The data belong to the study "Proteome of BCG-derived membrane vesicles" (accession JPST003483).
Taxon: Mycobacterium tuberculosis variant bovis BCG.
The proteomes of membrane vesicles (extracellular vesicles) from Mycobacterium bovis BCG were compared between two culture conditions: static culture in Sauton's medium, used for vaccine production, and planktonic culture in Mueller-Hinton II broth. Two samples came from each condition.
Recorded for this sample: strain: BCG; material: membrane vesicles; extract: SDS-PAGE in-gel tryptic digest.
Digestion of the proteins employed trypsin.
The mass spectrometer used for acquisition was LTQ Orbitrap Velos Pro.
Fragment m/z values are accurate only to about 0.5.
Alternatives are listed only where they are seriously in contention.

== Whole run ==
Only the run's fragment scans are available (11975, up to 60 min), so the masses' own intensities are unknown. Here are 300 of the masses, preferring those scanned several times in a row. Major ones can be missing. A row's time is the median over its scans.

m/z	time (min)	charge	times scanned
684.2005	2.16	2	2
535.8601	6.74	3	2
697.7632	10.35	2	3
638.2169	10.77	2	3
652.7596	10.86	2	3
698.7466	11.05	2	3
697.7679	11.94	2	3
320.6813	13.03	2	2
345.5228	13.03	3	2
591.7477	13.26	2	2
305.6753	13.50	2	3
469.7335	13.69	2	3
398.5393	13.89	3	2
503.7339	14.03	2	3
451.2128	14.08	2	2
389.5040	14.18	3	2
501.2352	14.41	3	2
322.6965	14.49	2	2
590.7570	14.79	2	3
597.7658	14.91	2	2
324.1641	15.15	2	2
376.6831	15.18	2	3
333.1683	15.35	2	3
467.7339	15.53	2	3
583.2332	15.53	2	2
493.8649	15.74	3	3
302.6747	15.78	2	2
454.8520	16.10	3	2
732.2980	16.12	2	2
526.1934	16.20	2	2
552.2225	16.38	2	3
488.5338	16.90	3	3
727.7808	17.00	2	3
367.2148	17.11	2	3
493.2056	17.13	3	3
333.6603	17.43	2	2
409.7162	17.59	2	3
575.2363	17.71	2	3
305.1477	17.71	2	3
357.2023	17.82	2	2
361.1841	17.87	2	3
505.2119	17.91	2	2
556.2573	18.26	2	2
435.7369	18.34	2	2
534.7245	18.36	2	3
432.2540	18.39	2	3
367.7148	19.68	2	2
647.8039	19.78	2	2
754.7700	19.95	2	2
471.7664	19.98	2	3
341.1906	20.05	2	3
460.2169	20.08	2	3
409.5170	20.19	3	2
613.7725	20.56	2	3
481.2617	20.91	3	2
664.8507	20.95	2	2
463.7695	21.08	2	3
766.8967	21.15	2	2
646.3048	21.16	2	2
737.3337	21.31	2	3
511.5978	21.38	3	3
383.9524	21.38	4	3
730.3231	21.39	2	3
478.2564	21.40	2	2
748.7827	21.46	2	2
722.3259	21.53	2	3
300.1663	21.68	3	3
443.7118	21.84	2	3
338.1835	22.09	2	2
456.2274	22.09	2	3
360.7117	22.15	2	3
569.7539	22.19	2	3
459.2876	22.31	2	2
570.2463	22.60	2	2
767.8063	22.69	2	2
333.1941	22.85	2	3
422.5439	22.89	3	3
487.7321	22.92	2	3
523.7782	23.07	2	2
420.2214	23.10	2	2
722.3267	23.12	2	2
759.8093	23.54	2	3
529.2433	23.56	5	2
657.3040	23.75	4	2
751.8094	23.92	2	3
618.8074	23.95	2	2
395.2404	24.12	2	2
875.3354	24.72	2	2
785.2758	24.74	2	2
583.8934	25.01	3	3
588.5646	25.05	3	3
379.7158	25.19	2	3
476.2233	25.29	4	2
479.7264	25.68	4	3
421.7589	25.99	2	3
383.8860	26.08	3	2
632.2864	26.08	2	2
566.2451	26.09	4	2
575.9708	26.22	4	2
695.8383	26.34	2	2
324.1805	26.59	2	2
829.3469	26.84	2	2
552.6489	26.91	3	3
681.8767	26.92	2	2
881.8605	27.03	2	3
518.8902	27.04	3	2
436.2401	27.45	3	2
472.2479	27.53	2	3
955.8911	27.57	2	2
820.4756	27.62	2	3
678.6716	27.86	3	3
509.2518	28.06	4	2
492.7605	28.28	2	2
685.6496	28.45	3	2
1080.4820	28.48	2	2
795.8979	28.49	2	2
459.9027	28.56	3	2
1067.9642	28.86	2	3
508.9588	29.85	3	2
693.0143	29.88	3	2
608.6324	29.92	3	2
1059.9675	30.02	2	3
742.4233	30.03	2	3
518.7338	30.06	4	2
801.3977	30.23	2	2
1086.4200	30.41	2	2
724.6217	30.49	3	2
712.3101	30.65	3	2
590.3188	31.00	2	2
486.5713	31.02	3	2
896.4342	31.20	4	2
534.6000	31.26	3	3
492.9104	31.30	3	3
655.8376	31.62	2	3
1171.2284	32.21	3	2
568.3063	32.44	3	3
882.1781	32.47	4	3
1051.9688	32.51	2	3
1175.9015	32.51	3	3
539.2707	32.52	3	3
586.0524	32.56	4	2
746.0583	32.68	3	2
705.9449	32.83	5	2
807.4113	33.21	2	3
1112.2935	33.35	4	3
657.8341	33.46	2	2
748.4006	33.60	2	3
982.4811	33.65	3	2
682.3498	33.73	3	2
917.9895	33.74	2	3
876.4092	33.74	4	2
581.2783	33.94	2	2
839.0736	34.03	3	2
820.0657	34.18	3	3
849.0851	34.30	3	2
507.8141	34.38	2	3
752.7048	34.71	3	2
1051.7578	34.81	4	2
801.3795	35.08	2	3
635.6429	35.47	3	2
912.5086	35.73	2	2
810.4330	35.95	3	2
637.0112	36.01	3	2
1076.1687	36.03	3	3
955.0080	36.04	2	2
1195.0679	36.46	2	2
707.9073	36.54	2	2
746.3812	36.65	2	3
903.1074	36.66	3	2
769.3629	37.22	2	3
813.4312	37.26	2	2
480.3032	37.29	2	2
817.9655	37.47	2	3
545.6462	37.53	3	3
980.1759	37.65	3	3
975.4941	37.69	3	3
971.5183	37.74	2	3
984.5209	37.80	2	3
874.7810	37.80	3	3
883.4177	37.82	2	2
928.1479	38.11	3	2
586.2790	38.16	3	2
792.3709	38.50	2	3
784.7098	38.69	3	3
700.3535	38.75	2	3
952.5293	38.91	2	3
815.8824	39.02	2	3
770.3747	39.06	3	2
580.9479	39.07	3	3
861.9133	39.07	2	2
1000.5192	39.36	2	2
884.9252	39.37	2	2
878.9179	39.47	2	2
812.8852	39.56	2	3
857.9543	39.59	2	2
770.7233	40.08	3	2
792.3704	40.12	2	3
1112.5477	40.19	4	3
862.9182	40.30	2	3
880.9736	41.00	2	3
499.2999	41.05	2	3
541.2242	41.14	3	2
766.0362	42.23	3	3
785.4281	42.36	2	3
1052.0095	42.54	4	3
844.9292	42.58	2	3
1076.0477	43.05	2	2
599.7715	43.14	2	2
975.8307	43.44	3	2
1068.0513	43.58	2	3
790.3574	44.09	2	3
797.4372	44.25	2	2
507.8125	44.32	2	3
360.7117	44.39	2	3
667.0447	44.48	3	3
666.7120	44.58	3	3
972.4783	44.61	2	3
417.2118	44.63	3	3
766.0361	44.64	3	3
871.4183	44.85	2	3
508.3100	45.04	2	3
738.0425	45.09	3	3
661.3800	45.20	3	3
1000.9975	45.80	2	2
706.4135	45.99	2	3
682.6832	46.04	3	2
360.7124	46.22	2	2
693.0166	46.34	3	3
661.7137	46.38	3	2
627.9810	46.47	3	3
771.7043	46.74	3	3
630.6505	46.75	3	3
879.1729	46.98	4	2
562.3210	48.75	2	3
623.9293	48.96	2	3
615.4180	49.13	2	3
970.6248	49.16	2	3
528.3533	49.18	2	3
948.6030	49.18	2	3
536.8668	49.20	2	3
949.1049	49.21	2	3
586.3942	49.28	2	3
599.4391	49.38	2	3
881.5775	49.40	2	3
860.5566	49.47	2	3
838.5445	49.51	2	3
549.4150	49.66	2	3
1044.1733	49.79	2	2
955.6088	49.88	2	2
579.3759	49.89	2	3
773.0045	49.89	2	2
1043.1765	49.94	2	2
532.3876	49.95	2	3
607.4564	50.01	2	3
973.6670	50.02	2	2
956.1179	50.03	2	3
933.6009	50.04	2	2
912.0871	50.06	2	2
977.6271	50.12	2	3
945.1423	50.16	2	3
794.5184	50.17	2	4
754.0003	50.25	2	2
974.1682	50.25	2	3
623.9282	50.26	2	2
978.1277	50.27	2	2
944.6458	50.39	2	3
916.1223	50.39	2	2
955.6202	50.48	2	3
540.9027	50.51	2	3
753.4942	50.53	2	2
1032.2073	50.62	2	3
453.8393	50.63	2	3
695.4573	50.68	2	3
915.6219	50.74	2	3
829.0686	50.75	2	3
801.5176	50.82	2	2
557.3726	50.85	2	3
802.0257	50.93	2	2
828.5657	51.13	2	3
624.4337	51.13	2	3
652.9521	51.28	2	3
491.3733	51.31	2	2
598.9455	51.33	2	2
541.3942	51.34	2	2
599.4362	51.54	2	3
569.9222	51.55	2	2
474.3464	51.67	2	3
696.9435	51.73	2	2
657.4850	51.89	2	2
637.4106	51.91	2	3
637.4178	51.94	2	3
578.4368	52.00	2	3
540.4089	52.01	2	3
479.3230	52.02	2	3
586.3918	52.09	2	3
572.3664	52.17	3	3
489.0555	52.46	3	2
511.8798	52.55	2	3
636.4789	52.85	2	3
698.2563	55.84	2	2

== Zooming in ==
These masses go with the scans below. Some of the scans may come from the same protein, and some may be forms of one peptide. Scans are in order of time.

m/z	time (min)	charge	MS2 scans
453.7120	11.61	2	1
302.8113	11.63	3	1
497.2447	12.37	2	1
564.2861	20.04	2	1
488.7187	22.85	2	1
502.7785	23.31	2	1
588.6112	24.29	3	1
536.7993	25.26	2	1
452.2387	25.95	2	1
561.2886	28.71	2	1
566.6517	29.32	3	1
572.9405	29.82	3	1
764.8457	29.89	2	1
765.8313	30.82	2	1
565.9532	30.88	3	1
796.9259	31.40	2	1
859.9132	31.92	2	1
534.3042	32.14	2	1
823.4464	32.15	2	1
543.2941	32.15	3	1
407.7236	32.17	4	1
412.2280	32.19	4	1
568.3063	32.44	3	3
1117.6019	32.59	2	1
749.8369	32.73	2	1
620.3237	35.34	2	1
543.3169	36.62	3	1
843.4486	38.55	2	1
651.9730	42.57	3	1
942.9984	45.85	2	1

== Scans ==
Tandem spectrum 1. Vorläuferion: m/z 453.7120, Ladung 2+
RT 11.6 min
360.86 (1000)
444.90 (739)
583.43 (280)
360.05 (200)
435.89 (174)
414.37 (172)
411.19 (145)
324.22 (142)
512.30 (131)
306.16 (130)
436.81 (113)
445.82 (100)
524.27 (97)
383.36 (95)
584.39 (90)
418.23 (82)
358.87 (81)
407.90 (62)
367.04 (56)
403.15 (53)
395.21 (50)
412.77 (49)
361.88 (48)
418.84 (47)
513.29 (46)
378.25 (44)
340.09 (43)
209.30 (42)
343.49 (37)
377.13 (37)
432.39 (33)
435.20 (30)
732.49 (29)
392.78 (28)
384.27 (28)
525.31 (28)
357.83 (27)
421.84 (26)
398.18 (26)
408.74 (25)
Labelled peaks: 306.16 is b3-H2O, 324.22 is b3, 360.86 is y6++, 377.13 is b4-H2O, 383.36 is y3, 384.27 is y3 isotope, 395.21 is b4, 418.23 is y7++, 444.90 is prec-H2O++, 512.30 is y4, 513.29 is y4 isotope, 524.27 is b5, 525.31 is b5 isotope, 583.43 is y5, 584.39 is y5 isotope, 732.49 is b7
Suggested sequence: ADHAEHAR (0.99)

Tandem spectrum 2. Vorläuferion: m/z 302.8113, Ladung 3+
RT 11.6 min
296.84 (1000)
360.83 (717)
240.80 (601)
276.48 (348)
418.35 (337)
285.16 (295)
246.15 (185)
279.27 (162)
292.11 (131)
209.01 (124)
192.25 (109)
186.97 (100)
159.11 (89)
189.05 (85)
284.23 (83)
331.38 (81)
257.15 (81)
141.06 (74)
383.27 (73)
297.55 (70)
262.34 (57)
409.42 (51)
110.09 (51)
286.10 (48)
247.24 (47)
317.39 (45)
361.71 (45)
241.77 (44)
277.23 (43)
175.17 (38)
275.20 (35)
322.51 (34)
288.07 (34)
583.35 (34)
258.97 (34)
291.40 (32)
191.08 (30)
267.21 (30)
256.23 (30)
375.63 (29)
The same neutral mass as scan 1, in a different charge state and at about the same time. The peaks in common include that scan's y3, y5, y6++ and y7++.
Labelled peaks: 110.09 is imm. H, 159.11 is a2, 175.17 is y1, 186.97 is b2, 192.25 is y3++, 240.80 is y6+++, 246.15 is y2, 279.27 is y7+++, 292.11 is y5++, 296.84 is prec-H2O+++, 331.38 is b6++, 360.83 is y6++, 383.27 is y3, 418.35 is y7++, 583.35 is y5
Suggested sequence: ADHAEHAR (0.99)

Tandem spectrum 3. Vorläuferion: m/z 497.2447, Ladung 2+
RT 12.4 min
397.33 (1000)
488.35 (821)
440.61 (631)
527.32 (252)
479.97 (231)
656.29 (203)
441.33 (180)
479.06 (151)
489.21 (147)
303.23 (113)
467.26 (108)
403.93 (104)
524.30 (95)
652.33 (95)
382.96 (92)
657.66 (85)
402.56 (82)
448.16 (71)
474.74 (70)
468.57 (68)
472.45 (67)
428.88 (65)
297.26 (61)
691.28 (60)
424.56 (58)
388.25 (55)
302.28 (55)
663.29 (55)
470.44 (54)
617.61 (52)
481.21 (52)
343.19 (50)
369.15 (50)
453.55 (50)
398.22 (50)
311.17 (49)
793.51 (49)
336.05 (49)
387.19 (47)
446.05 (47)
Labelled peaks: 303.23 is y2, 397.33 is y6++, 440.61 is y7++, 467.26 is b4, 488.35 is prec-H2O++, 527.32 is y4, 656.29 is y5, 691.28 is b6, 793.51 is y6
Suggested sequence: ISHESHQR (0.98)

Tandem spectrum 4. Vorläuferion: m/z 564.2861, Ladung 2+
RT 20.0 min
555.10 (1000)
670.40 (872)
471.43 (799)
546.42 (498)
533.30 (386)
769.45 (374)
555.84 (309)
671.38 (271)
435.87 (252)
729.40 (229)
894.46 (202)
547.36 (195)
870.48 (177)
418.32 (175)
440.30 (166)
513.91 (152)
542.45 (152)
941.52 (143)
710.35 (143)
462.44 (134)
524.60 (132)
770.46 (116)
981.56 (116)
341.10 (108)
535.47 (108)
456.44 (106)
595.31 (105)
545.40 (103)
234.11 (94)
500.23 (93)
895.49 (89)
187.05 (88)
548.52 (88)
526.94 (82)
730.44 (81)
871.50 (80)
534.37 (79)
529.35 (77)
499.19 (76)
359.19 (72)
Labelled peaks: 187.05 is b2, 234.11 is y2, 341.10 is b4-H2O, 359.19 is b4, 418.32 is y4, 435.87 is y8++, 440.30 is b5-H2O, 462.44 is y9-H2O++, 471.43 is y9++, 526.94 is y10-H2O++, 533.30 is y5, 534.37 is y5 isotope, 555.10 is prec-H2O++, 595.31 is b6, 670.40 is y6, 671.38 is y6 isotope, 710.35 is b7, 769.45 is y7, 770.46 is y7 isotope, 870.48 is y8, 871.50 is y8 isotope, 894.46 is b9, 895.49 is b9 isotope, 941.52 is y9, 981.56 is b10
Suggested sequence: GEATVHDALSK (0.99)

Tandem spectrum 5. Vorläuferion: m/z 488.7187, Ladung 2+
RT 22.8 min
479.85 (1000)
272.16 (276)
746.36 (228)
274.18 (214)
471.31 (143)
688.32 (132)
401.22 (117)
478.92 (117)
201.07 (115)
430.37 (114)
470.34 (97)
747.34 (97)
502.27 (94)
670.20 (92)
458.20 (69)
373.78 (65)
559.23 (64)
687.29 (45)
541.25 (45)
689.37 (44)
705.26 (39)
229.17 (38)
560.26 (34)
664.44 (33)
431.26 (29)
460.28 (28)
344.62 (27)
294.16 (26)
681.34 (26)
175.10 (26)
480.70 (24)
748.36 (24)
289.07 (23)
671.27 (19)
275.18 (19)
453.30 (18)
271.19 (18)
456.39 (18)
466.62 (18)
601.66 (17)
Labelled peaks: 175.10 is y1, 272.16 is y2, 289.07 is b2, 344.62 is y5++, 401.22 is y3, 458.20 is b3-NH3, 479.85 is prec-H2O++, 502.27 is y4, 559.23 is b4-NH3, 687.29 is b5-H2O, 688.32 is y5, 689.37 is y5 isotope, 705.26 is b5
Suggested sequence: QC[Carbamidomethyl]WTEPR (0.98)

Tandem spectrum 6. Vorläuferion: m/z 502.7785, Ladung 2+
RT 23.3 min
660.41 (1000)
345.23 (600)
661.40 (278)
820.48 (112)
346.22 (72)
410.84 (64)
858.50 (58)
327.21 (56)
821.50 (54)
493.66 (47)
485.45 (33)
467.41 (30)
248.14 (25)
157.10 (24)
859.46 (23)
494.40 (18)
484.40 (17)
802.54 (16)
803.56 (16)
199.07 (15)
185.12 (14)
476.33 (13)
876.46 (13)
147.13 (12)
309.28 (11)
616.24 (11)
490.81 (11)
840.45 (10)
Labelled peaks: 147.13 is y1, 157.10 is a2, 185.12 is b2, 248.14 is y2, 327.21 is y3-H2O, 345.23 is y3, 410.84 is y7++, 467.41 is y8++, 493.66 is prec-H2O++, 660.41 is b6, 661.40 is b6 isotope, 820.48 is y7, 821.50 is y7 isotope, 840.45 is b8-H2O, 858.50 is b8, 859.46 is b8 isotope
Suggested sequence: AIGFRDPTK (0.99)

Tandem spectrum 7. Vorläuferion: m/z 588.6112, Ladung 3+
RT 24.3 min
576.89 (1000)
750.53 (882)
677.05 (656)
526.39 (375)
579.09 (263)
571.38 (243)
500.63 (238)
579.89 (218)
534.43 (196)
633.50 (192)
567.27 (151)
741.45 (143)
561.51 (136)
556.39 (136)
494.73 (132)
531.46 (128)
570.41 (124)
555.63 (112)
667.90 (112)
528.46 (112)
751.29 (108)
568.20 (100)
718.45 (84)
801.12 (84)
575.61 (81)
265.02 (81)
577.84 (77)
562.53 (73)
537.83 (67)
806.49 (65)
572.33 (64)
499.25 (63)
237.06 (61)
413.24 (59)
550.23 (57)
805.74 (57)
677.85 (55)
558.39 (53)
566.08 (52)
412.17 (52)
Labelled peaks: 237.06 is a2, 265.02 is b2, 412.17 is b3, 413.24 is y3, 499.25 is b4, 500.63 is y13+++, 526.39 is y9++, 534.43 is b10++ or y14+++, 550.23 is y4, 576.89 is y10++, 633.50 is y11++, 677.05 is y12++, 741.45 is y13-H2O++, 750.53 is y13++, 801.12 is y14++
Suggested sequence: YTM[Oxidation]SLTPGAEFHTHR (0.99)

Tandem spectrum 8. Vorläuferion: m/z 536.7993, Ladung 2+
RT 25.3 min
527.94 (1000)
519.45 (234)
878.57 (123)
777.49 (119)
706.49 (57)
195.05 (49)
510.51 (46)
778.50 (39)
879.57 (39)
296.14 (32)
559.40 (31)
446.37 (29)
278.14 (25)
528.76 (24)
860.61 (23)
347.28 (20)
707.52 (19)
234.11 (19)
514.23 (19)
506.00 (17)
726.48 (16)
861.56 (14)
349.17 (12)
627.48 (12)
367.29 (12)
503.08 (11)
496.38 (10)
Labelled peaks: 195.05 is b2, 278.14 is b3-H2O, 296.14 is b3, 347.28 is y3, 446.37 is y4, 527.94 is prec-H2O++, 559.40 is y5, 706.49 is y6, 707.52 is y6 isotope, 726.48 is b7, 777.49 is y7, 778.50 is y7 isotope, 860.61 is y8-H2O, 878.57 is y8, 879.57 is y8 isotope
Suggested sequence: GHTAFLVATR (0.99)

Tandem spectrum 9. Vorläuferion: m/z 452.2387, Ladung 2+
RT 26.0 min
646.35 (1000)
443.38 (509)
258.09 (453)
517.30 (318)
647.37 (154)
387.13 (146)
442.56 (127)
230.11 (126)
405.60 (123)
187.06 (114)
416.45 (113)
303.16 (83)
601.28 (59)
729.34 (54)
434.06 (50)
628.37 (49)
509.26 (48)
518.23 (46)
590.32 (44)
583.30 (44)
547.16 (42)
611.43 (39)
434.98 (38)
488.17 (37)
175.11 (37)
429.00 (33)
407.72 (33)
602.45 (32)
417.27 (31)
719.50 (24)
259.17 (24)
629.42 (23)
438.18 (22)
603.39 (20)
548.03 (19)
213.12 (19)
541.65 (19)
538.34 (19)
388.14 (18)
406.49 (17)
Labelled peaks: 175.11 is y1, 230.11 is a2, 258.09 is b2, 303.16 is y2, 387.13 is b3, 388.14 is b3 isotope, 443.38 is prec-H2O++, 488.17 is b4, 517.30 is y4, 518.23 is y4 isotope, 583.30 is b5-H2O, 601.28 is b5, 628.37 is y5-H2O, 629.42 is y5-H2O isotope, 646.35 is y5, 647.37 is y5 isotope, 729.34 is b6
Suggested sequence: AWETLQR (0.99)

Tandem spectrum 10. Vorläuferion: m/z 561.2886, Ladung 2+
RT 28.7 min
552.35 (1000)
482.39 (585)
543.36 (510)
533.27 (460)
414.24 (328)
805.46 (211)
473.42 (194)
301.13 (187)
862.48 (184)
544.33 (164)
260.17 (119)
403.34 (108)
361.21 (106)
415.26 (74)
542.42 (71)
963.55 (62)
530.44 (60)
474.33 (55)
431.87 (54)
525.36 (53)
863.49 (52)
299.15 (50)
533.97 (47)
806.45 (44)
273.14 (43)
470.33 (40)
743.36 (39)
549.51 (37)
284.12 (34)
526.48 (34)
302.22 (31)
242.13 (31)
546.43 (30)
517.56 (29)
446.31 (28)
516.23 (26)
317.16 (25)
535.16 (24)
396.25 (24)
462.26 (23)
Labelled peaks: 242.13 is b3-H2O, 260.17 is b3, 299.15 is b4-H2O, 317.16 is b4, 361.21 is y3, 396.25 is b5-H2O, 403.34 is y7++, 414.24 is b5, 415.26 is b5 isotope, 431.87 is y8++, 473.42 is y9-H2O++, 474.33 is y4, 482.39 is y9++, 533.27 is a6, 543.36 is b6-H2O or y5-H2O, 552.35 is prec-H2O++, 743.36 is b8-H2O, 805.46 is y7, 806.45 is y7 isotope, 862.48 is y8, 863.49 is y8 isotope, 963.55 is y9
Suggested sequence: SATGPFSIGER (0.90)

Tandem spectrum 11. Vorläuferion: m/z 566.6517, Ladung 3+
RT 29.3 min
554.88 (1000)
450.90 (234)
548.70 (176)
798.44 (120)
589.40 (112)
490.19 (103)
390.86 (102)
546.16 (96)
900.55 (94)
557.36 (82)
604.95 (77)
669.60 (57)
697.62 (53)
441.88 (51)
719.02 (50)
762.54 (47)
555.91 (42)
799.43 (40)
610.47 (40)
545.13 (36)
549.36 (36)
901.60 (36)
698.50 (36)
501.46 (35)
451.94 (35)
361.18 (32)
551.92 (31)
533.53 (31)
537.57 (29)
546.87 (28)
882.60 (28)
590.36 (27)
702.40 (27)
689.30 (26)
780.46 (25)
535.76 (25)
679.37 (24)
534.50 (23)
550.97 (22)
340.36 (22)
Labelled peaks: 361.18 is y3, 390.86 is b8-H2O++, 450.90 is y8++, 490.19 is y4, 548.70 is b11++, 604.95 is b12++, 669.60 is b13++, 702.40 is y6, 762.54 is b15++, 798.44 is b8, 799.43 is b8 isotope, 900.55 is y8, 901.60 is y8 isotope
Suggested sequence: TLARAGLDVVVLEEGR (0.70)

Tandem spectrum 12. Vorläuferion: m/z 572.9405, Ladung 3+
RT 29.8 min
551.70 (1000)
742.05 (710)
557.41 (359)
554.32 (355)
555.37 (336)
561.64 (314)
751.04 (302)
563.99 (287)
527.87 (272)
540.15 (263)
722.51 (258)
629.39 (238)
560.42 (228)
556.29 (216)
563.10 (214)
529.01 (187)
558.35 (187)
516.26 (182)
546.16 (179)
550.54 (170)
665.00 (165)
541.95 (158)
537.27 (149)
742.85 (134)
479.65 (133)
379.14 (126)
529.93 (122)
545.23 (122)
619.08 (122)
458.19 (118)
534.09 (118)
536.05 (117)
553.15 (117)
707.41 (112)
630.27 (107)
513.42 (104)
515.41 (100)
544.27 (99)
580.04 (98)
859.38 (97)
Labelled peaks: none
Suggested sequence: none found

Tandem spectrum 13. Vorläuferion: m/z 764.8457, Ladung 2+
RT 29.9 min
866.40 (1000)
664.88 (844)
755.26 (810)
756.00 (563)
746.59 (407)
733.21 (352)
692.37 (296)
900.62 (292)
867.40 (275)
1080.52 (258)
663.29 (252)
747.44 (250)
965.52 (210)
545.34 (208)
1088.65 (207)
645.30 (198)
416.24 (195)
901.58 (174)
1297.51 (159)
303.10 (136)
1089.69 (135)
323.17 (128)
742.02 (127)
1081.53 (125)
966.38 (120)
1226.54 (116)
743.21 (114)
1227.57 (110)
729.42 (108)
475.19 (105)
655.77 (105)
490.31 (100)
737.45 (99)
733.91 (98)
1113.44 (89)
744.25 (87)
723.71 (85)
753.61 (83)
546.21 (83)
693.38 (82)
Labelled peaks: 303.10 is y3, 416.24 is y4, 545.34 is y5, 645.30 is b6-H2O, 663.29 is b6, 664.88 is y11++, 692.37 is y6, 693.38 is y6 isotope, 729.42 is y12++, 756.00 is prec-H2O++, 866.40 is y7, 867.40 is y7 isotope, 965.52 is y8, 1080.52 is y9, 1081.53 is y9 isotope, 1113.44 is b9, 1226.54 is b10, 1227.57 is y10, 1297.51 is b11
Suggested sequence: AETM[Oxidation]DVC[Propionamide]FELAGR (0.90)

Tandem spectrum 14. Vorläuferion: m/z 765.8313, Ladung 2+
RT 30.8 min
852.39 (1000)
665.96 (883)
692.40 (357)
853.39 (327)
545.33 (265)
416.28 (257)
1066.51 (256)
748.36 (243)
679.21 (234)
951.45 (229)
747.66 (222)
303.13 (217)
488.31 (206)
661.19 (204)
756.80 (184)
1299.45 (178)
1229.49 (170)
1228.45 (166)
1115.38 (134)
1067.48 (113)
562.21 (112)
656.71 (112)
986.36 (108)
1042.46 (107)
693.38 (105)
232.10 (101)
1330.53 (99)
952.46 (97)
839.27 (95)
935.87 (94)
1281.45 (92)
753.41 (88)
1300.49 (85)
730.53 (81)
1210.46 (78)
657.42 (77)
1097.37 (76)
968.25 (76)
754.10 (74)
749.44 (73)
Compared with scan 13, the neutral mass is about 1.97 Da heavier. The peaks in common include that scan's y3, y4, y5 and y6.
Labelled peaks: 232.10 is y2, 303.13 is y3, 416.28 is y4, 545.33 is y5, 562.21 is b5-H2O, 661.19 is b6-H2O, 665.96 is y11++, 679.21 is b6, 692.40 is y6, 693.38 is y6 isotope, 730.53 is y12++, 756.80 is prec-H2O++, 839.27 is b7, 852.39 is y7, 853.39 is y7 isotope, 951.45 is y8, 952.46 is y8 isotope, 968.25 is b8-H2O, 986.36 is b8, 1066.51 is y9, 1067.48 is y9 isotope, 1097.37 is b9-H2O, 1115.38 is b9, 1210.46 is b10-H2O, 1228.45 is b10, 1229.49 is y10, 1281.45 is b11-H2O, 1299.45 is b11, 1300.49 is b11 isotope, 1330.53 is y11
Suggested sequence: AETM[Dioxidation]DVC[Carbamidomethyl]FELAGR (0.90)

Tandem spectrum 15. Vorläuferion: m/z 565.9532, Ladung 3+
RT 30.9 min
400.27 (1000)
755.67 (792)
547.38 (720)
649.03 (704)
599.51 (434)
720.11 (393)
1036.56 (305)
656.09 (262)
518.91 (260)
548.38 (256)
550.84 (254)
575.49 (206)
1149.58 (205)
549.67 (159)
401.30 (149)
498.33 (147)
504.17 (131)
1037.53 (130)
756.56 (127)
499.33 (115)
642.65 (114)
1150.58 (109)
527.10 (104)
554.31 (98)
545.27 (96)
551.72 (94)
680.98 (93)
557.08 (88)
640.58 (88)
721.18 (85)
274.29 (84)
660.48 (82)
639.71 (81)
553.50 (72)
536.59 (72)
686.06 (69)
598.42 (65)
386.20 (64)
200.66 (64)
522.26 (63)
Labelled peaks: 200.66 is y4++, 274.29 is y5++, 386.20 is b4, 400.27 is y4, 401.30 is y4 isotope, 504.17 is y14+++, 518.91 is b10++, 547.38 is y5, 548.38 is y5 isotope, 549.67 is y10++, 575.49 is b11++, 598.42 is b6, 599.51 is y11++, 649.03 is b12++, 656.09 is y12++, 660.48 is y6, 720.11 is y13++, 755.67 is y14++, 1036.56 is b10, 1037.53 is b10 isotope, 1149.58 is b11, 1150.58 is b11 isotope
Suggested sequence: DAAQIVHEGDIFPGAR (0.99)

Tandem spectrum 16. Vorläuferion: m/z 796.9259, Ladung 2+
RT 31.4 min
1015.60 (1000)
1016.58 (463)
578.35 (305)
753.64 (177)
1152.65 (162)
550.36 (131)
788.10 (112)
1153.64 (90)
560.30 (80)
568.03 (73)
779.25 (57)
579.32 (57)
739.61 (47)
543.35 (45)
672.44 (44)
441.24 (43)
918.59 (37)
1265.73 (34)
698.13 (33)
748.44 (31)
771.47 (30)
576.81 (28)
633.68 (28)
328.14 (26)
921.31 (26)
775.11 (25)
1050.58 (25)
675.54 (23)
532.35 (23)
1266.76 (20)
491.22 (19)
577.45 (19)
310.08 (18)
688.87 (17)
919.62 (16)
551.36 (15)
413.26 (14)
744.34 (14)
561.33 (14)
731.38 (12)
Labelled peaks: 328.14 is b3, 441.24 is b4, 543.35 is y5, 550.36 is a5, 560.30 is b5-H2O, 568.03 is y10-H2O++, 576.81 is y10++, 578.35 is b5, 579.32 is b5 isotope, 633.68 is y11++, 672.44 is y6, 675.54 is b6, 698.13 is y12++, 739.61 is y13-H2O++, 748.44 is y13++, 771.47 is y7, 788.10 is prec-H2O++, 918.59 is y8, 919.62 is y8 isotope, 1015.60 is y9, 1016.58 is y9 isotope, 1050.58 is b9, 1152.65 is y10, 1153.64 is y10 isotope, 1265.73 is y11, 1266.76 is y11 isotope
Suggested sequence: PTELHPFVELTGPR (0.99)

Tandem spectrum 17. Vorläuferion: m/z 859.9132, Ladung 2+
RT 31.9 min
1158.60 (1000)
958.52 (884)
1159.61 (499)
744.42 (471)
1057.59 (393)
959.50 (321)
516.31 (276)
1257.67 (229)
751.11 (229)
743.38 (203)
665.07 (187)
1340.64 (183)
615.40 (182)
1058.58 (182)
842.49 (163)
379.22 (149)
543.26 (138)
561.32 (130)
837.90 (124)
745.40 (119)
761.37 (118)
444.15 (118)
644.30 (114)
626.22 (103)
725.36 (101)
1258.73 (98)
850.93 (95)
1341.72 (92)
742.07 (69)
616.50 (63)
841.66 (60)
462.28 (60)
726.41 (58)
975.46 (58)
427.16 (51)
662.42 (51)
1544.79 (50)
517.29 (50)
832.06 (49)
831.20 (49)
Labelled peaks: 379.22 is y3, 444.15 is b5-H2O, 462.28 is b5, 516.31 is y4, 517.29 is y4 isotope, 543.26 is b6-H2O, 561.32 is b6, 615.40 is y5, 616.50 is y5 isotope, 644.30 is b7-H2O, 662.42 is b7, 665.07 is y12++, 742.07 is y14-H2O++, 743.38 is b8-H2O, 744.42 is y6, 745.40 is y6 isotope, 751.11 is y14++, 761.37 is b8, 842.49 is b9-H2O, 850.93 is prec-H2O++, 958.52 is y8, 959.50 is y8 isotope, 975.46 is b10, 1057.59 is y9, 1058.58 is y9 isotope, 1158.60 is y10, 1159.61 is y10 isotope, 1257.67 is y11, 1258.73 is y11 isotope, 1340.64 is b13, 1341.72 is b13 isotope, 1544.79 is b15
Suggested sequence: SMGDAVTVVDEVHGFR (0.99)

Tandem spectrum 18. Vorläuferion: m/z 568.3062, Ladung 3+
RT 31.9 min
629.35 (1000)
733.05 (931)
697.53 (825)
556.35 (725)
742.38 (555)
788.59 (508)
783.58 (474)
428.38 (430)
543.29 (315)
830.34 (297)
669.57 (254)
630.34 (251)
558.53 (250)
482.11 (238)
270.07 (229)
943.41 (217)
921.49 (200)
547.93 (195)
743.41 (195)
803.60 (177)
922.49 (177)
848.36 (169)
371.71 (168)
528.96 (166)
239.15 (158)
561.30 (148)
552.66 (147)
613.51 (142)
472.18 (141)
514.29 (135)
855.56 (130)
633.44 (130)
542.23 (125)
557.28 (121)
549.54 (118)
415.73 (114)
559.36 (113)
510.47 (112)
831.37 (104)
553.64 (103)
Labelled peaks: 239.15 is b2, 270.07 is y2-H2O, 371.71 is y5++, 415.73 is b9-H2O++, 428.38 is y6++, 472.18 is b10-H2O++, 482.11 is y3, 510.47 is b14+++, 514.29 is y8++, 528.96 is b11-H2O++, 561.30 is b6-H2O, 613.51 is y10++, 629.35 is y4, 630.34 is y4 isotope, 697.53 is y12++, 733.05 is y13++, 742.38 is y5, 743.41 is y5 isotope, 783.58 is y14++, 830.34 is b9-H2O, 831.37 is b9-H2O isotope, 848.36 is b9, 855.56 is y6, 943.41 is b10-H2O
Suggested sequence: HTAPATPGDLLFH[Carbamidomethyl]IR (0.70)

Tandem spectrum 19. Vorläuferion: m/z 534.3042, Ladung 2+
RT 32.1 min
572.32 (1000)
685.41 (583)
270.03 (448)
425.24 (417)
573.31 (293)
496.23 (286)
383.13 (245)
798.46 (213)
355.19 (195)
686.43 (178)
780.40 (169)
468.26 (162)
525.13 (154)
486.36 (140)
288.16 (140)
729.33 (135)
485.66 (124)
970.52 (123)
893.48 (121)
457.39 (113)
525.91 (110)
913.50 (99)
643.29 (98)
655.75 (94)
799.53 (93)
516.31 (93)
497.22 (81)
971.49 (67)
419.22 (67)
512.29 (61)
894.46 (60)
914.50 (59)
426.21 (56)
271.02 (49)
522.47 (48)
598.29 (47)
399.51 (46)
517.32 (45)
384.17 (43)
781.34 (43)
Labelled peaks: 270.03 is b3, 288.16 is y2, 355.19 is a4, 383.13 is b4, 384.17 is b4 isotope, 425.24 is y3, 426.21 is y3 isotope, 457.39 is y7++, 468.26 is a5, 485.66 is y8++, 496.23 is b5, 497.22 is b5 isotope, 525.13 is prec-H2O++, 572.32 is y4, 573.31 is y4 isotope, 643.29 is b6, 685.41 is y5, 686.43 is y5 isotope, 780.40 is b7, 781.34 is b7 isotope, 798.46 is y6, 799.53 is y6 isotope, 893.48 is b8, 894.46 is b8 isotope, 913.50 is y7, 914.50 is y7 isotope, 970.52 is y8, 971.49 is y8 isotope
Suggested sequence: PGDLLFHIR (0.99)

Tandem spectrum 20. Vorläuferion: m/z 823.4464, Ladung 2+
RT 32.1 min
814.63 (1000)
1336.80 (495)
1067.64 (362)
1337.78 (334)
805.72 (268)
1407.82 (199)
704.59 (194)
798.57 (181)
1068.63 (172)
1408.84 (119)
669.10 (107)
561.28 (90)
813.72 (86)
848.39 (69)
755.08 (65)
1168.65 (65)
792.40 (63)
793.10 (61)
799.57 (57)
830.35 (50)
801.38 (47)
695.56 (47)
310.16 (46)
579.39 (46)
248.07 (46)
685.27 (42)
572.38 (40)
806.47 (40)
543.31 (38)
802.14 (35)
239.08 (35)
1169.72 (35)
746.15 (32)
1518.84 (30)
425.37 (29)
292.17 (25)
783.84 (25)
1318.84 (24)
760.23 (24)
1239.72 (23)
Compared with scan 19, this peptide measures about 578.28 Da heavier. Recurring here: that scan's y3, y4 and y6. Moved by the same mass: that scan's b3 to 848.39 (b9 here).
Labelled peaks: 239.08 is b2, 292.17 is b3-H2O, 310.16 is b3, 425.37 is y3, 561.28 is b6-H2O, 572.38 is y4, 579.39 is b6, 669.10 is y12++, 695.56 is y13-H2O++, 704.59 is y13++, 755.08 is y14++, 798.57 is y6, 799.57 is y6 isotope, 814.63 is prec-H2O++, 830.35 is b9-H2O, 848.39 is b9, 1067.64 is y9, 1068.63 is y9 isotope, 1168.65 is y10, 1169.72 is y10 isotope, 1239.72 is y11, 1318.84 is y12-H2O, 1336.80 is y12, 1337.78 is y12 isotope, 1407.82 is y13, 1408.84 is y13 isotope
Suggested sequence: HTAPATPGDLLFHIR (0.99)

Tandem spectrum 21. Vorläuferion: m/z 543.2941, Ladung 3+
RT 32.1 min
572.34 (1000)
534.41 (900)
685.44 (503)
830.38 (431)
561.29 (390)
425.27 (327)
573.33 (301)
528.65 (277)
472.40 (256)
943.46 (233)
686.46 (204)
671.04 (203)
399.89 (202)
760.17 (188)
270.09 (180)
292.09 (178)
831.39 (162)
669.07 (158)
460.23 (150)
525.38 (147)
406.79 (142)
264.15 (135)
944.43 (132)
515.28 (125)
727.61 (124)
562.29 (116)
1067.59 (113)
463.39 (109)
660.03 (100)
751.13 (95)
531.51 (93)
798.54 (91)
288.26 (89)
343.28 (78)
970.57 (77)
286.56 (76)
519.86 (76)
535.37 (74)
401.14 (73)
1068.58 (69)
Against scan 20, the neutral mass is about 18.02 Da lighter. Shared peaks include that scan's y3, y4, y6, y9 and y12++. Moved by the same mass: that scan's b3 to 292.09, b6 to 561.29, b9 to 830.38.
Labelled peaks: 264.15 is a3, 286.56 is y4++, 288.26 is y2, 292.09 is b3, 343.28 is y5++, 399.89 is y6++, 406.79 is b9-H2O++, 425.27 is y3, 460.23 is b5, 463.39 is b10-H2O++, 472.40 is b10++, 519.86 is b11-H2O++, 525.38 is y9-H2O++, 528.65 is b11++, 534.41 is y9++, 561.29 is b6, 562.29 is b6 isotope, 572.34 is y4, 573.33 is y4 isotope, 660.03 is y12-H2O++, 669.07 is y12++, 671.04 is b13++, 685.44 is y5, 686.46 is y5 isotope, 727.61 is b14++, 798.54 is y6, 830.38 is b9, 831.39 is b9 isotope, 943.46 is b10, 944.43 is b10 isotope, 970.57 is y8, 1067.59 is y9, 1068.58 is y9 isotope
Suggested sequence: HT[Dehydrated]APATPGDLLFHIR (0.70) / HTAPAT[Dehydrated]PGDLLFHIR (0.15)
These differ only in where the modification sits.

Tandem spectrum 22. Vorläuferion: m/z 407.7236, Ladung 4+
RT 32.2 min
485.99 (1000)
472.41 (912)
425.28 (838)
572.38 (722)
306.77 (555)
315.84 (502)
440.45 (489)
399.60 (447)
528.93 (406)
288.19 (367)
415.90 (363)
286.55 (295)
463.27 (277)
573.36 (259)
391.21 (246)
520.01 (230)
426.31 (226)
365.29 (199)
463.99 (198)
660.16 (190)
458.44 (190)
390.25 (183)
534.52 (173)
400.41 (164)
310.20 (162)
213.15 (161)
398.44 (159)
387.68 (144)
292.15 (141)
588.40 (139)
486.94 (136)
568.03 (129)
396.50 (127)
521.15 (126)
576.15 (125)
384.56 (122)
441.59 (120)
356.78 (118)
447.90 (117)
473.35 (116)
Relative to scan 20, this peptide measures about 18.01 Da lighter. Shared peaks include that scan's b3, y3 and y4. Shifted by that mass, divided by the ion's charge: scan 20's y12++ to 660.16.
Labelled peaks: 288.19 is y2, 292.15 is b3-H2O, 310.20 is b3, 415.90 is b9++, 425.28 is y3, 426.31 is y3 isotope, 440.45 is y12+++, 472.41 is b10++, 485.99 is y8++, 528.93 is b11++, 534.52 is y9++, 572.38 is y4, 573.36 is y4 isotope, 576.15 is y10++, 660.16 is y12++
Suggested sequence: HTAPAT[Dehydrated]PGDLLFHIR (0.70) / HT[Dehydrated]APATPGDLLFHIR (0.10) / HTAPATPGD[Dehydrated]LLFHIR (0.10)
These differ only in where the modification sits.

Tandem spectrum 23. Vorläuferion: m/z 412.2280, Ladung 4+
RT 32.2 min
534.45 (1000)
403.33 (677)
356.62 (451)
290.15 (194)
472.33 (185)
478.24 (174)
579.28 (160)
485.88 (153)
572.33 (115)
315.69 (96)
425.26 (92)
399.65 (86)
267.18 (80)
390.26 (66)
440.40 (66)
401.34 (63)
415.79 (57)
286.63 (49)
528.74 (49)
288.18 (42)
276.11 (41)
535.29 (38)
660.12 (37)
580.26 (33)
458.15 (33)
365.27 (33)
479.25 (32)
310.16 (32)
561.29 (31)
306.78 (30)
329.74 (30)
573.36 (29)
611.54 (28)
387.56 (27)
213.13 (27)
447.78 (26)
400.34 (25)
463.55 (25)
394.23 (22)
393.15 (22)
Same neutral mass as scan 20, at another charge and at about the same time. The peaks in common include scan 20's b3, b6, y3 and y4.
Labelled peaks: 288.18 is y2, 290.15 is b6++, 310.16 is b3, 356.62 is y9+++, 399.65 is y6++, 425.26 is y3, 472.33 is b10-H2O++, 478.24 is b5, 479.25 is b5 isotope, 485.88 is y8++, 534.45 is y9++, 561.29 is b6-H2O, 572.33 is y4, 573.36 is y4 isotope, 579.28 is b6, 580.26 is b6 isotope
Suggested sequence: HTAPATPGDLLFHIR (0.99)

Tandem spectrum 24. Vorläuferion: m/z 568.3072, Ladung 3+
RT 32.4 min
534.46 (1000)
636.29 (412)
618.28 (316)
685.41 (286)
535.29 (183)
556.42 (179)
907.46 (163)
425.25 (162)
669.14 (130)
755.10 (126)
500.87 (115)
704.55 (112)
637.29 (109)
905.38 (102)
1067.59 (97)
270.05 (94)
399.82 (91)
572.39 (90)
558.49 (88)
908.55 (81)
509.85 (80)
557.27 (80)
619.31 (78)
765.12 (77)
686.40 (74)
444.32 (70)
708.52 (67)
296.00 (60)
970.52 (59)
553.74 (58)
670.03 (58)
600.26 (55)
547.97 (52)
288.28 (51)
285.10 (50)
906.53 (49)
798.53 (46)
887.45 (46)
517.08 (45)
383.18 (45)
Relative to scan 23, this peptide measures about 57.02 Da heavier. The peaks in common include scan 23's y2, y3, y4, y6++ and y9++. Moved by the same mass: scan 23's b6 to 636.29.
Labelled peaks: 288.28 is y2, 296.00 is b2, 399.82 is y6++, 425.25 is y3, 444.32 is b9-H2O++, 500.87 is b10-H2O++, 509.85 is b10++, 534.46 is y9++, 572.39 is y4, 618.28 is b6-H2O, 619.31 is b6-H2O isotope, 636.29 is b6, 637.29 is b6 isotope, 669.14 is y12++, 685.41 is y5, 686.40 is y5 isotope, 704.55 is y13++, 708.52 is b13++, 755.10 is y14++, 765.12 is b14++, 798.53 is y6, 887.45 is b9-H2O, 905.38 is b9, 906.53 is b9 isotope, 970.52 is y8, 1067.59 is y9
Suggested sequence: [Carbamidomethyl]-HTAPATPGDLLFHIR (0.50) / H[Carbamidomethyl]TAPATPGDLLFHIR (0.40)
These differ only in where the modification sits.

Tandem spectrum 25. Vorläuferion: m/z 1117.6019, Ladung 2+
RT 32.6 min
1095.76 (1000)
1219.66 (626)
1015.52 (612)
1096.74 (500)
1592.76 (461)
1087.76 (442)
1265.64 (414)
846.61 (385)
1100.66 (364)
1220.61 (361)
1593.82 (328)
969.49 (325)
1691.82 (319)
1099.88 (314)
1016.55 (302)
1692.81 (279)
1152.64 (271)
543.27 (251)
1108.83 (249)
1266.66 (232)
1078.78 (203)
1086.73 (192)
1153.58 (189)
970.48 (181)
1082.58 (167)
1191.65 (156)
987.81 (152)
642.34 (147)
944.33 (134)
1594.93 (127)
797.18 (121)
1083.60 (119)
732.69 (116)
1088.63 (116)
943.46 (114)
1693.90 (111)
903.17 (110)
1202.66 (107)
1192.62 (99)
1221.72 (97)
Relative to scan 16, this peptide measures about 641.35 Da heavier. Recurring here: scan 16's y5, y9, y10 and y11. Moved by the same mass: scan 16's b3 to 969.49 (b9 here), b4 to 1082.58 (b10 here), b5 to 1219.66 (b11 here), b9 to 1691.82 (b15 here).
Labelled peaks: 543.27 is y5, 642.34 is b6, 797.18 is y14++, 846.61 is b15++, 903.17 is b16++, 969.49 is b9, 970.48 is b9 isotope, 987.81 is y18++, 1015.52 is y9, 1016.55 is y9 isotope, 1082.58 is b10, 1083.60 is b10 isotope, 1108.83 is prec-H2O++, 1152.64 is y10, 1153.58 is y10 isotope, 1191.65 is a11, 1202.66 is b11-NH3, 1219.66 is b11, 1220.61 is b11 isotope, 1265.64 is y11, 1266.66 is y11 isotope, 1592.76 is y14, 1593.82 is y14 isotope, 1691.82 is b15, 1692.81 is b15 isotope
Suggested sequence: LFAGPRPTELHPFVELTGPR (0.90)

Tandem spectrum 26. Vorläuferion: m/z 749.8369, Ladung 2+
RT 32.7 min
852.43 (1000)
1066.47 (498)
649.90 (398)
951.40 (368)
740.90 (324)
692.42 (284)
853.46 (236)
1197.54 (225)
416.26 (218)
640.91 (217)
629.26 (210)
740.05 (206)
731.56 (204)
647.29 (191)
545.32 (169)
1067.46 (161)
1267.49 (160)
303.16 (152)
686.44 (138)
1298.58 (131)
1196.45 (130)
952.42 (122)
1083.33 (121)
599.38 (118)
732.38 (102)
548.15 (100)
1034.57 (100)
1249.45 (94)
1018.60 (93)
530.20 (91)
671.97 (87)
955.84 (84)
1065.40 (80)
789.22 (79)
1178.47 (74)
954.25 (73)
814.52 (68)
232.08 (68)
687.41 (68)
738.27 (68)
Compared with scan 14, this peptide measures about 31.99 Da lighter. The peaks in common include that scan's y2, y3, y4, y5, y6, y7, y8 and y9. Shifted by that mass: scan 14's b6 to 647.29, b8 to 954.25, b9 to 1083.33, b10 to 1196.45, b11 to 1267.49.
Labelled peaks: 232.08 is y2, 303.16 is y3, 416.26 is y4, 530.20 is b5-H2O, 545.32 is y5, 548.15 is b5, 599.38 is y10++, 629.26 is b6-H2O, 640.91 is y11-H2O++, 647.29 is b6, 649.90 is y11++, 692.42 is y6, 740.90 is prec-H2O++, 789.22 is b7-H2O, 852.43 is y7, 853.46 is y7 isotope, 951.40 is y8, 952.42 is y8 isotope, 954.25 is b8, 1065.40 is b9-H2O, 1066.47 is y9, 1067.46 is y9 isotope, 1083.33 is b9, 1178.47 is b10-H2O, 1196.45 is b10, 1197.54 is y10, 1249.45 is b11-H2O, 1267.49 is b11, 1298.58 is y11
Suggested sequence: AETMDVC[Carbamidomethyl]FELAGR (0.99)

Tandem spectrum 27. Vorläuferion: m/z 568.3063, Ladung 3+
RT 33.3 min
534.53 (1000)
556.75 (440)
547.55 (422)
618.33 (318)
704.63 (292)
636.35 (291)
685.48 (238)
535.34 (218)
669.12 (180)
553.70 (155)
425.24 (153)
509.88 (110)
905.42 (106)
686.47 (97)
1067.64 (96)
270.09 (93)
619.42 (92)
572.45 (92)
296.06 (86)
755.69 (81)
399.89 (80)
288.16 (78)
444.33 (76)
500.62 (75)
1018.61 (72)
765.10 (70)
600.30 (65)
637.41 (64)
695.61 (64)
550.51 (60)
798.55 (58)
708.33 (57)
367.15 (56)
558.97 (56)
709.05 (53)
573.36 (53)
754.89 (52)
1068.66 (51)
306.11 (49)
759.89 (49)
Labelled peaks: 288.16 is y2, 296.06 is b2, 399.89 is y6++, 425.24 is y3, 444.33 is b9-H2O++, 509.88 is b10++, 534.53 is y9++, 572.45 is y4, 618.33 is b6-H2O, 619.42 is b6-H2O isotope, 636.35 is b6, 637.41 is b6 isotope, 669.12 is y12++, 685.48 is y5, 686.47 is y5 isotope, 695.61 is y13-H2O++, 704.63 is y13++, 708.33 is b13++, 754.89 is y14++, 765.10 is b14++, 798.55 is y6, 905.42 is b9, 1018.61 is b10, 1067.64 is y9, 1068.66 is y9 isotope
Suggested sequence: H[Carbamidomethyl]TAPATPGDLLFHIR (0.45) / [Carbamidomethyl]-HTAPATPGDLLFHIR (0.40)
These differ only in where the modification sits.

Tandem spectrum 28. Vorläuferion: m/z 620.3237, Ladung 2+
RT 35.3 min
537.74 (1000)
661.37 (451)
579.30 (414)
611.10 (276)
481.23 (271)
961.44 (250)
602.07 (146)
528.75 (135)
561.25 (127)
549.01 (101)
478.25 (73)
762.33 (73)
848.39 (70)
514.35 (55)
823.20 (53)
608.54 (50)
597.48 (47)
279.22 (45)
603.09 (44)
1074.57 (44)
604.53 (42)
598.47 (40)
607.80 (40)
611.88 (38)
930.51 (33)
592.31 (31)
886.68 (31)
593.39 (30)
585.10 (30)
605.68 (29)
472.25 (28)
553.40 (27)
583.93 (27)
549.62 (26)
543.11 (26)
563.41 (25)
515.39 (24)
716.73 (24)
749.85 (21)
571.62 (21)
Relative to scan 20, the neutral mass is about 406.25 Da lighter. Recurring here: that scan's b6 and b9. Shifted by that mass: that scan's y9 to 661.37 (y6 here), y10 to 762.33 (y7 here), y12 to 930.51 (y9 here).
Labelled peaks: 279.22 is y2, 478.25 is b5, 481.23 is b10++, 528.75 is b11-H2O++, 537.74 is b11++, 561.25 is b6-H2O, 579.30 is b6, 611.10 is prec-H2O++, 661.37 is y6, 762.33 is y7, 848.39 is b9, 930.51 is y9, 961.44 is b10, 1074.57 is b11
Suggested sequence: HTAPATPGDLLF (0.99)

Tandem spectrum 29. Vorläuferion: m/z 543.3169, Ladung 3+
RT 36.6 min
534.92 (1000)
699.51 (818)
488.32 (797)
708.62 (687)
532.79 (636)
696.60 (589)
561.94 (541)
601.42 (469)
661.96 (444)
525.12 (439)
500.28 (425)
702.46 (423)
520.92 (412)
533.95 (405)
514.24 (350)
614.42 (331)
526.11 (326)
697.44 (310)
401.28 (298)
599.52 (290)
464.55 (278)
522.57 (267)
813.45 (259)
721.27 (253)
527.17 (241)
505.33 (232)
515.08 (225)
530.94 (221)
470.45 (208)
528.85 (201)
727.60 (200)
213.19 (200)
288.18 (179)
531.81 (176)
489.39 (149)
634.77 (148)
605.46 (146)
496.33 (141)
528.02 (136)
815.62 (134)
Labelled peaks: 213.19 is b2, 288.18 is y2, 401.28 is y3, 488.32 is y4, 489.39 is y4 isotope, 505.33 is b12-H2O++, 514.24 is b12++, 561.94 is b13-H2O++, 599.52 is y13-H2O++, 601.42 is y5, 605.46 is b14-H2O++, 614.42 is b14++, 661.96 is b15-H2O++, 702.46 is y6, 708.62 is y15++, 727.60 is b16++, 813.45 is b10, 815.62 is y7
Suggested sequence: VLEAGAGSGALTLSLLR (0.99)

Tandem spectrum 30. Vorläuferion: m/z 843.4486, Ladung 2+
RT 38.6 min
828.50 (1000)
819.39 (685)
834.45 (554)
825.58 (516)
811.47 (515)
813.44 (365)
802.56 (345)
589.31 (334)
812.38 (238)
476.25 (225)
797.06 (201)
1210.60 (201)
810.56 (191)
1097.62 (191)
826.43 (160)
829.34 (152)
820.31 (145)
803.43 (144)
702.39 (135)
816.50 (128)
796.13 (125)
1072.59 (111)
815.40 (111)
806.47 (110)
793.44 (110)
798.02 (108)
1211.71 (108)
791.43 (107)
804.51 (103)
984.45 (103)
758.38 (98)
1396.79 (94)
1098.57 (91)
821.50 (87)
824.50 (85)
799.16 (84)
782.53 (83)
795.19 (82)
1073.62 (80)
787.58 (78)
Labelled peaks: 476.25 is y3, 589.31 is y4, 702.39 is y5, 758.38 is y12++, 815.40 is y6, 834.45 is prec-H2O++, 984.45 is b9, 1072.59 is y8, 1073.62 is y8 isotope, 1097.62 is b10, 1098.57 is b10 isotope, 1210.60 is b11, 1211.71 is b11 isotope, 1396.79 is b12
Suggested sequence: AVSEQVEQLLLWDR (0.99)

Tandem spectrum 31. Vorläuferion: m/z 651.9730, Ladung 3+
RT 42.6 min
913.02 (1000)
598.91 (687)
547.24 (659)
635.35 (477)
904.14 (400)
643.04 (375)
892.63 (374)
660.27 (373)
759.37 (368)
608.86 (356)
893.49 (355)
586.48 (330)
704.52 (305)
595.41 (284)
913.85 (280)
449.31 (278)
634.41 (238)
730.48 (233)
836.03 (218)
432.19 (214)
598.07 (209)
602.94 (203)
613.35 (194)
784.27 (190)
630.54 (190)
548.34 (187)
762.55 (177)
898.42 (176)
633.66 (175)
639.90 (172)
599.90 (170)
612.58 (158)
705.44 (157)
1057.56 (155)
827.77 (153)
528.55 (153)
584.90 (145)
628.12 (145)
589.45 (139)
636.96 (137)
Labelled peaks: 432.19 is y4, 547.24 is y5, 548.34 is y5 isotope, 598.07 is b10++, 612.58 is y10++, 660.27 is y6, 704.52 is b12++ or y12++, 759.37 is y7, 836.03 is y14++, 892.63 is y15++
Suggested sequence: AVLDM[Oxidation]LAPWEVLDAVSR with an iron(III) ion in place of three protons (+52.911 Da); the site is not settled (0.90)

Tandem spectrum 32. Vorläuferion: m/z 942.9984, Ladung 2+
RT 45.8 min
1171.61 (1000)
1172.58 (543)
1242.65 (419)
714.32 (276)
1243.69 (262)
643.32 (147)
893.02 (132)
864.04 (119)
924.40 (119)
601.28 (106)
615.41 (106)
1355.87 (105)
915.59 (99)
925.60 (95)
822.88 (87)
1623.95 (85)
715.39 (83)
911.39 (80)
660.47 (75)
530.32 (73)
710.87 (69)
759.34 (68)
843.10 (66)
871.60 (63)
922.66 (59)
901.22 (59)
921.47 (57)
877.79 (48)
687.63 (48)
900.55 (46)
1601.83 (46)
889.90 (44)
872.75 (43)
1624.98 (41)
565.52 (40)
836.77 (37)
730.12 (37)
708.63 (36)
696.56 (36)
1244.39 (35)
Labelled peaks: 615.41 is a6, 643.32 is b6, 660.47 is y6, 696.56 is b7-H2O, 714.32 is b7, 715.39 is b7 isotope, 759.34 is y7, 871.60 is y8-NH3, 872.75 is y8-NH3 isotope, 1171.61 is y10, 1172.58 is y10 isotope, 1242.65 is y11, 1243.69 is y11 isotope, 1355.87 is y12, 1601.83 is y14, 1623.95 is b15, 1624.98 is b15 isotope
Suggested sequence: AVLDMLAPWEVLDAVSR (0.90)

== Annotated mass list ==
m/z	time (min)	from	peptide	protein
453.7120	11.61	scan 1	ADHAEHAR	trmI
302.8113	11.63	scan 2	ADHAEHAR	trmI
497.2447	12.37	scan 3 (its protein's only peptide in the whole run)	ISHESHQR	MCE associated protein (A0A045JWF3) (rests on one peptide)
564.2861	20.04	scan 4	GEATVHDALSK	dyp
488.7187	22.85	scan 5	QC[Carbamidomethyl]WTEPR	trmI
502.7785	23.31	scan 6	AIGFRDPTK	dyp
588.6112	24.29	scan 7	YTM[Oxidation]SLTPGAEFHTHR	trmI
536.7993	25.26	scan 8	GHTAFLVATR	trmI
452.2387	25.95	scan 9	AWETLQR	trmI
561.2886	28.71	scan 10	SATGPFSIGER	trmI
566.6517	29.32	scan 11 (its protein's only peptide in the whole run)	TLARAGLDVVVLEEGR (uncertain)	Rv0492c, if the peptide is right (rests on one peptide)
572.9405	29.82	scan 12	unknown	-
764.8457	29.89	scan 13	AETM[Oxidation]DVC[Propionamide]FELAGR	dyp
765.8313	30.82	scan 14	AETM[Dioxidation]DVC[Carbamidomethyl]FELAGR	dyp
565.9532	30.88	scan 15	DAAQIVHEGDIFPGAR	trmI
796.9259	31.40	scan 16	PTELHPFVELTGPR	dyp
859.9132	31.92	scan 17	SMGDAVTVVDEVHGFR	dyp
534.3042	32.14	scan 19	PGDLLFHIR	dyp
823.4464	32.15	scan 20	HTAPATPGDLLFHIR	dyp
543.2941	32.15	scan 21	HT[Dehydrated]APATPGDLLFHIR (site uncertain)	dyp
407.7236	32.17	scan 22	HTAPAT[Dehydrated]PGDLLFHIR (site uncertain)	dyp
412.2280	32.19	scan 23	HTAPATPGDLLFHIR	dyp
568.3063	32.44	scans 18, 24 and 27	HTAPATPGDLLFH[Carbamidomethyl]IR (uncertain)	dyp, if the peptide is right
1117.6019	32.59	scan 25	LFAGPRPTELHPFVELTGPR	dyp
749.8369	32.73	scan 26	AETMDVC[Carbamidomethyl]FELAGR	dyp
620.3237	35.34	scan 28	HTAPATPGDLLF	dyp
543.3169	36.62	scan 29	VLEAGAGSGALTLSLLR	trmI
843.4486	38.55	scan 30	AVSEQVEQLLLWDR	Rv2226 (or a close relative)
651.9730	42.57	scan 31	AVLDM[Oxidation]LAPWEVLDAVSR + an iron(III) ion in place of three protons (+52.911 Da) (site open)	trmI
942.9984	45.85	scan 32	AVLDMLAPWEVLDAVSR	trmI

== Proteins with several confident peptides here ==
- Scans 1, 2, 5, 7, 8, 9, 10, 15, 29, 31 and 32: 9 peptides of tRNA (adenine(58)-N(1))-methyltransferase TrmI (trmI, P9WFZ1). These scans cover residues 2-12, 23-37, 87-119, 134-141, 175-191, 220-233 and 250-259 of its 280 residues.
- Scans 4, 6, 13, 14, 16, 17, 19, 20, 21, 22, 23, 24, 25, 26, 27 and 28: 9 peptides of Dye-decolorizing peroxidase (dyp, I6Y4U9). These scans cover residues 30-40, 47-55, 71-118 and 122-137 of its 335 residues. Scan 18 may belong here too.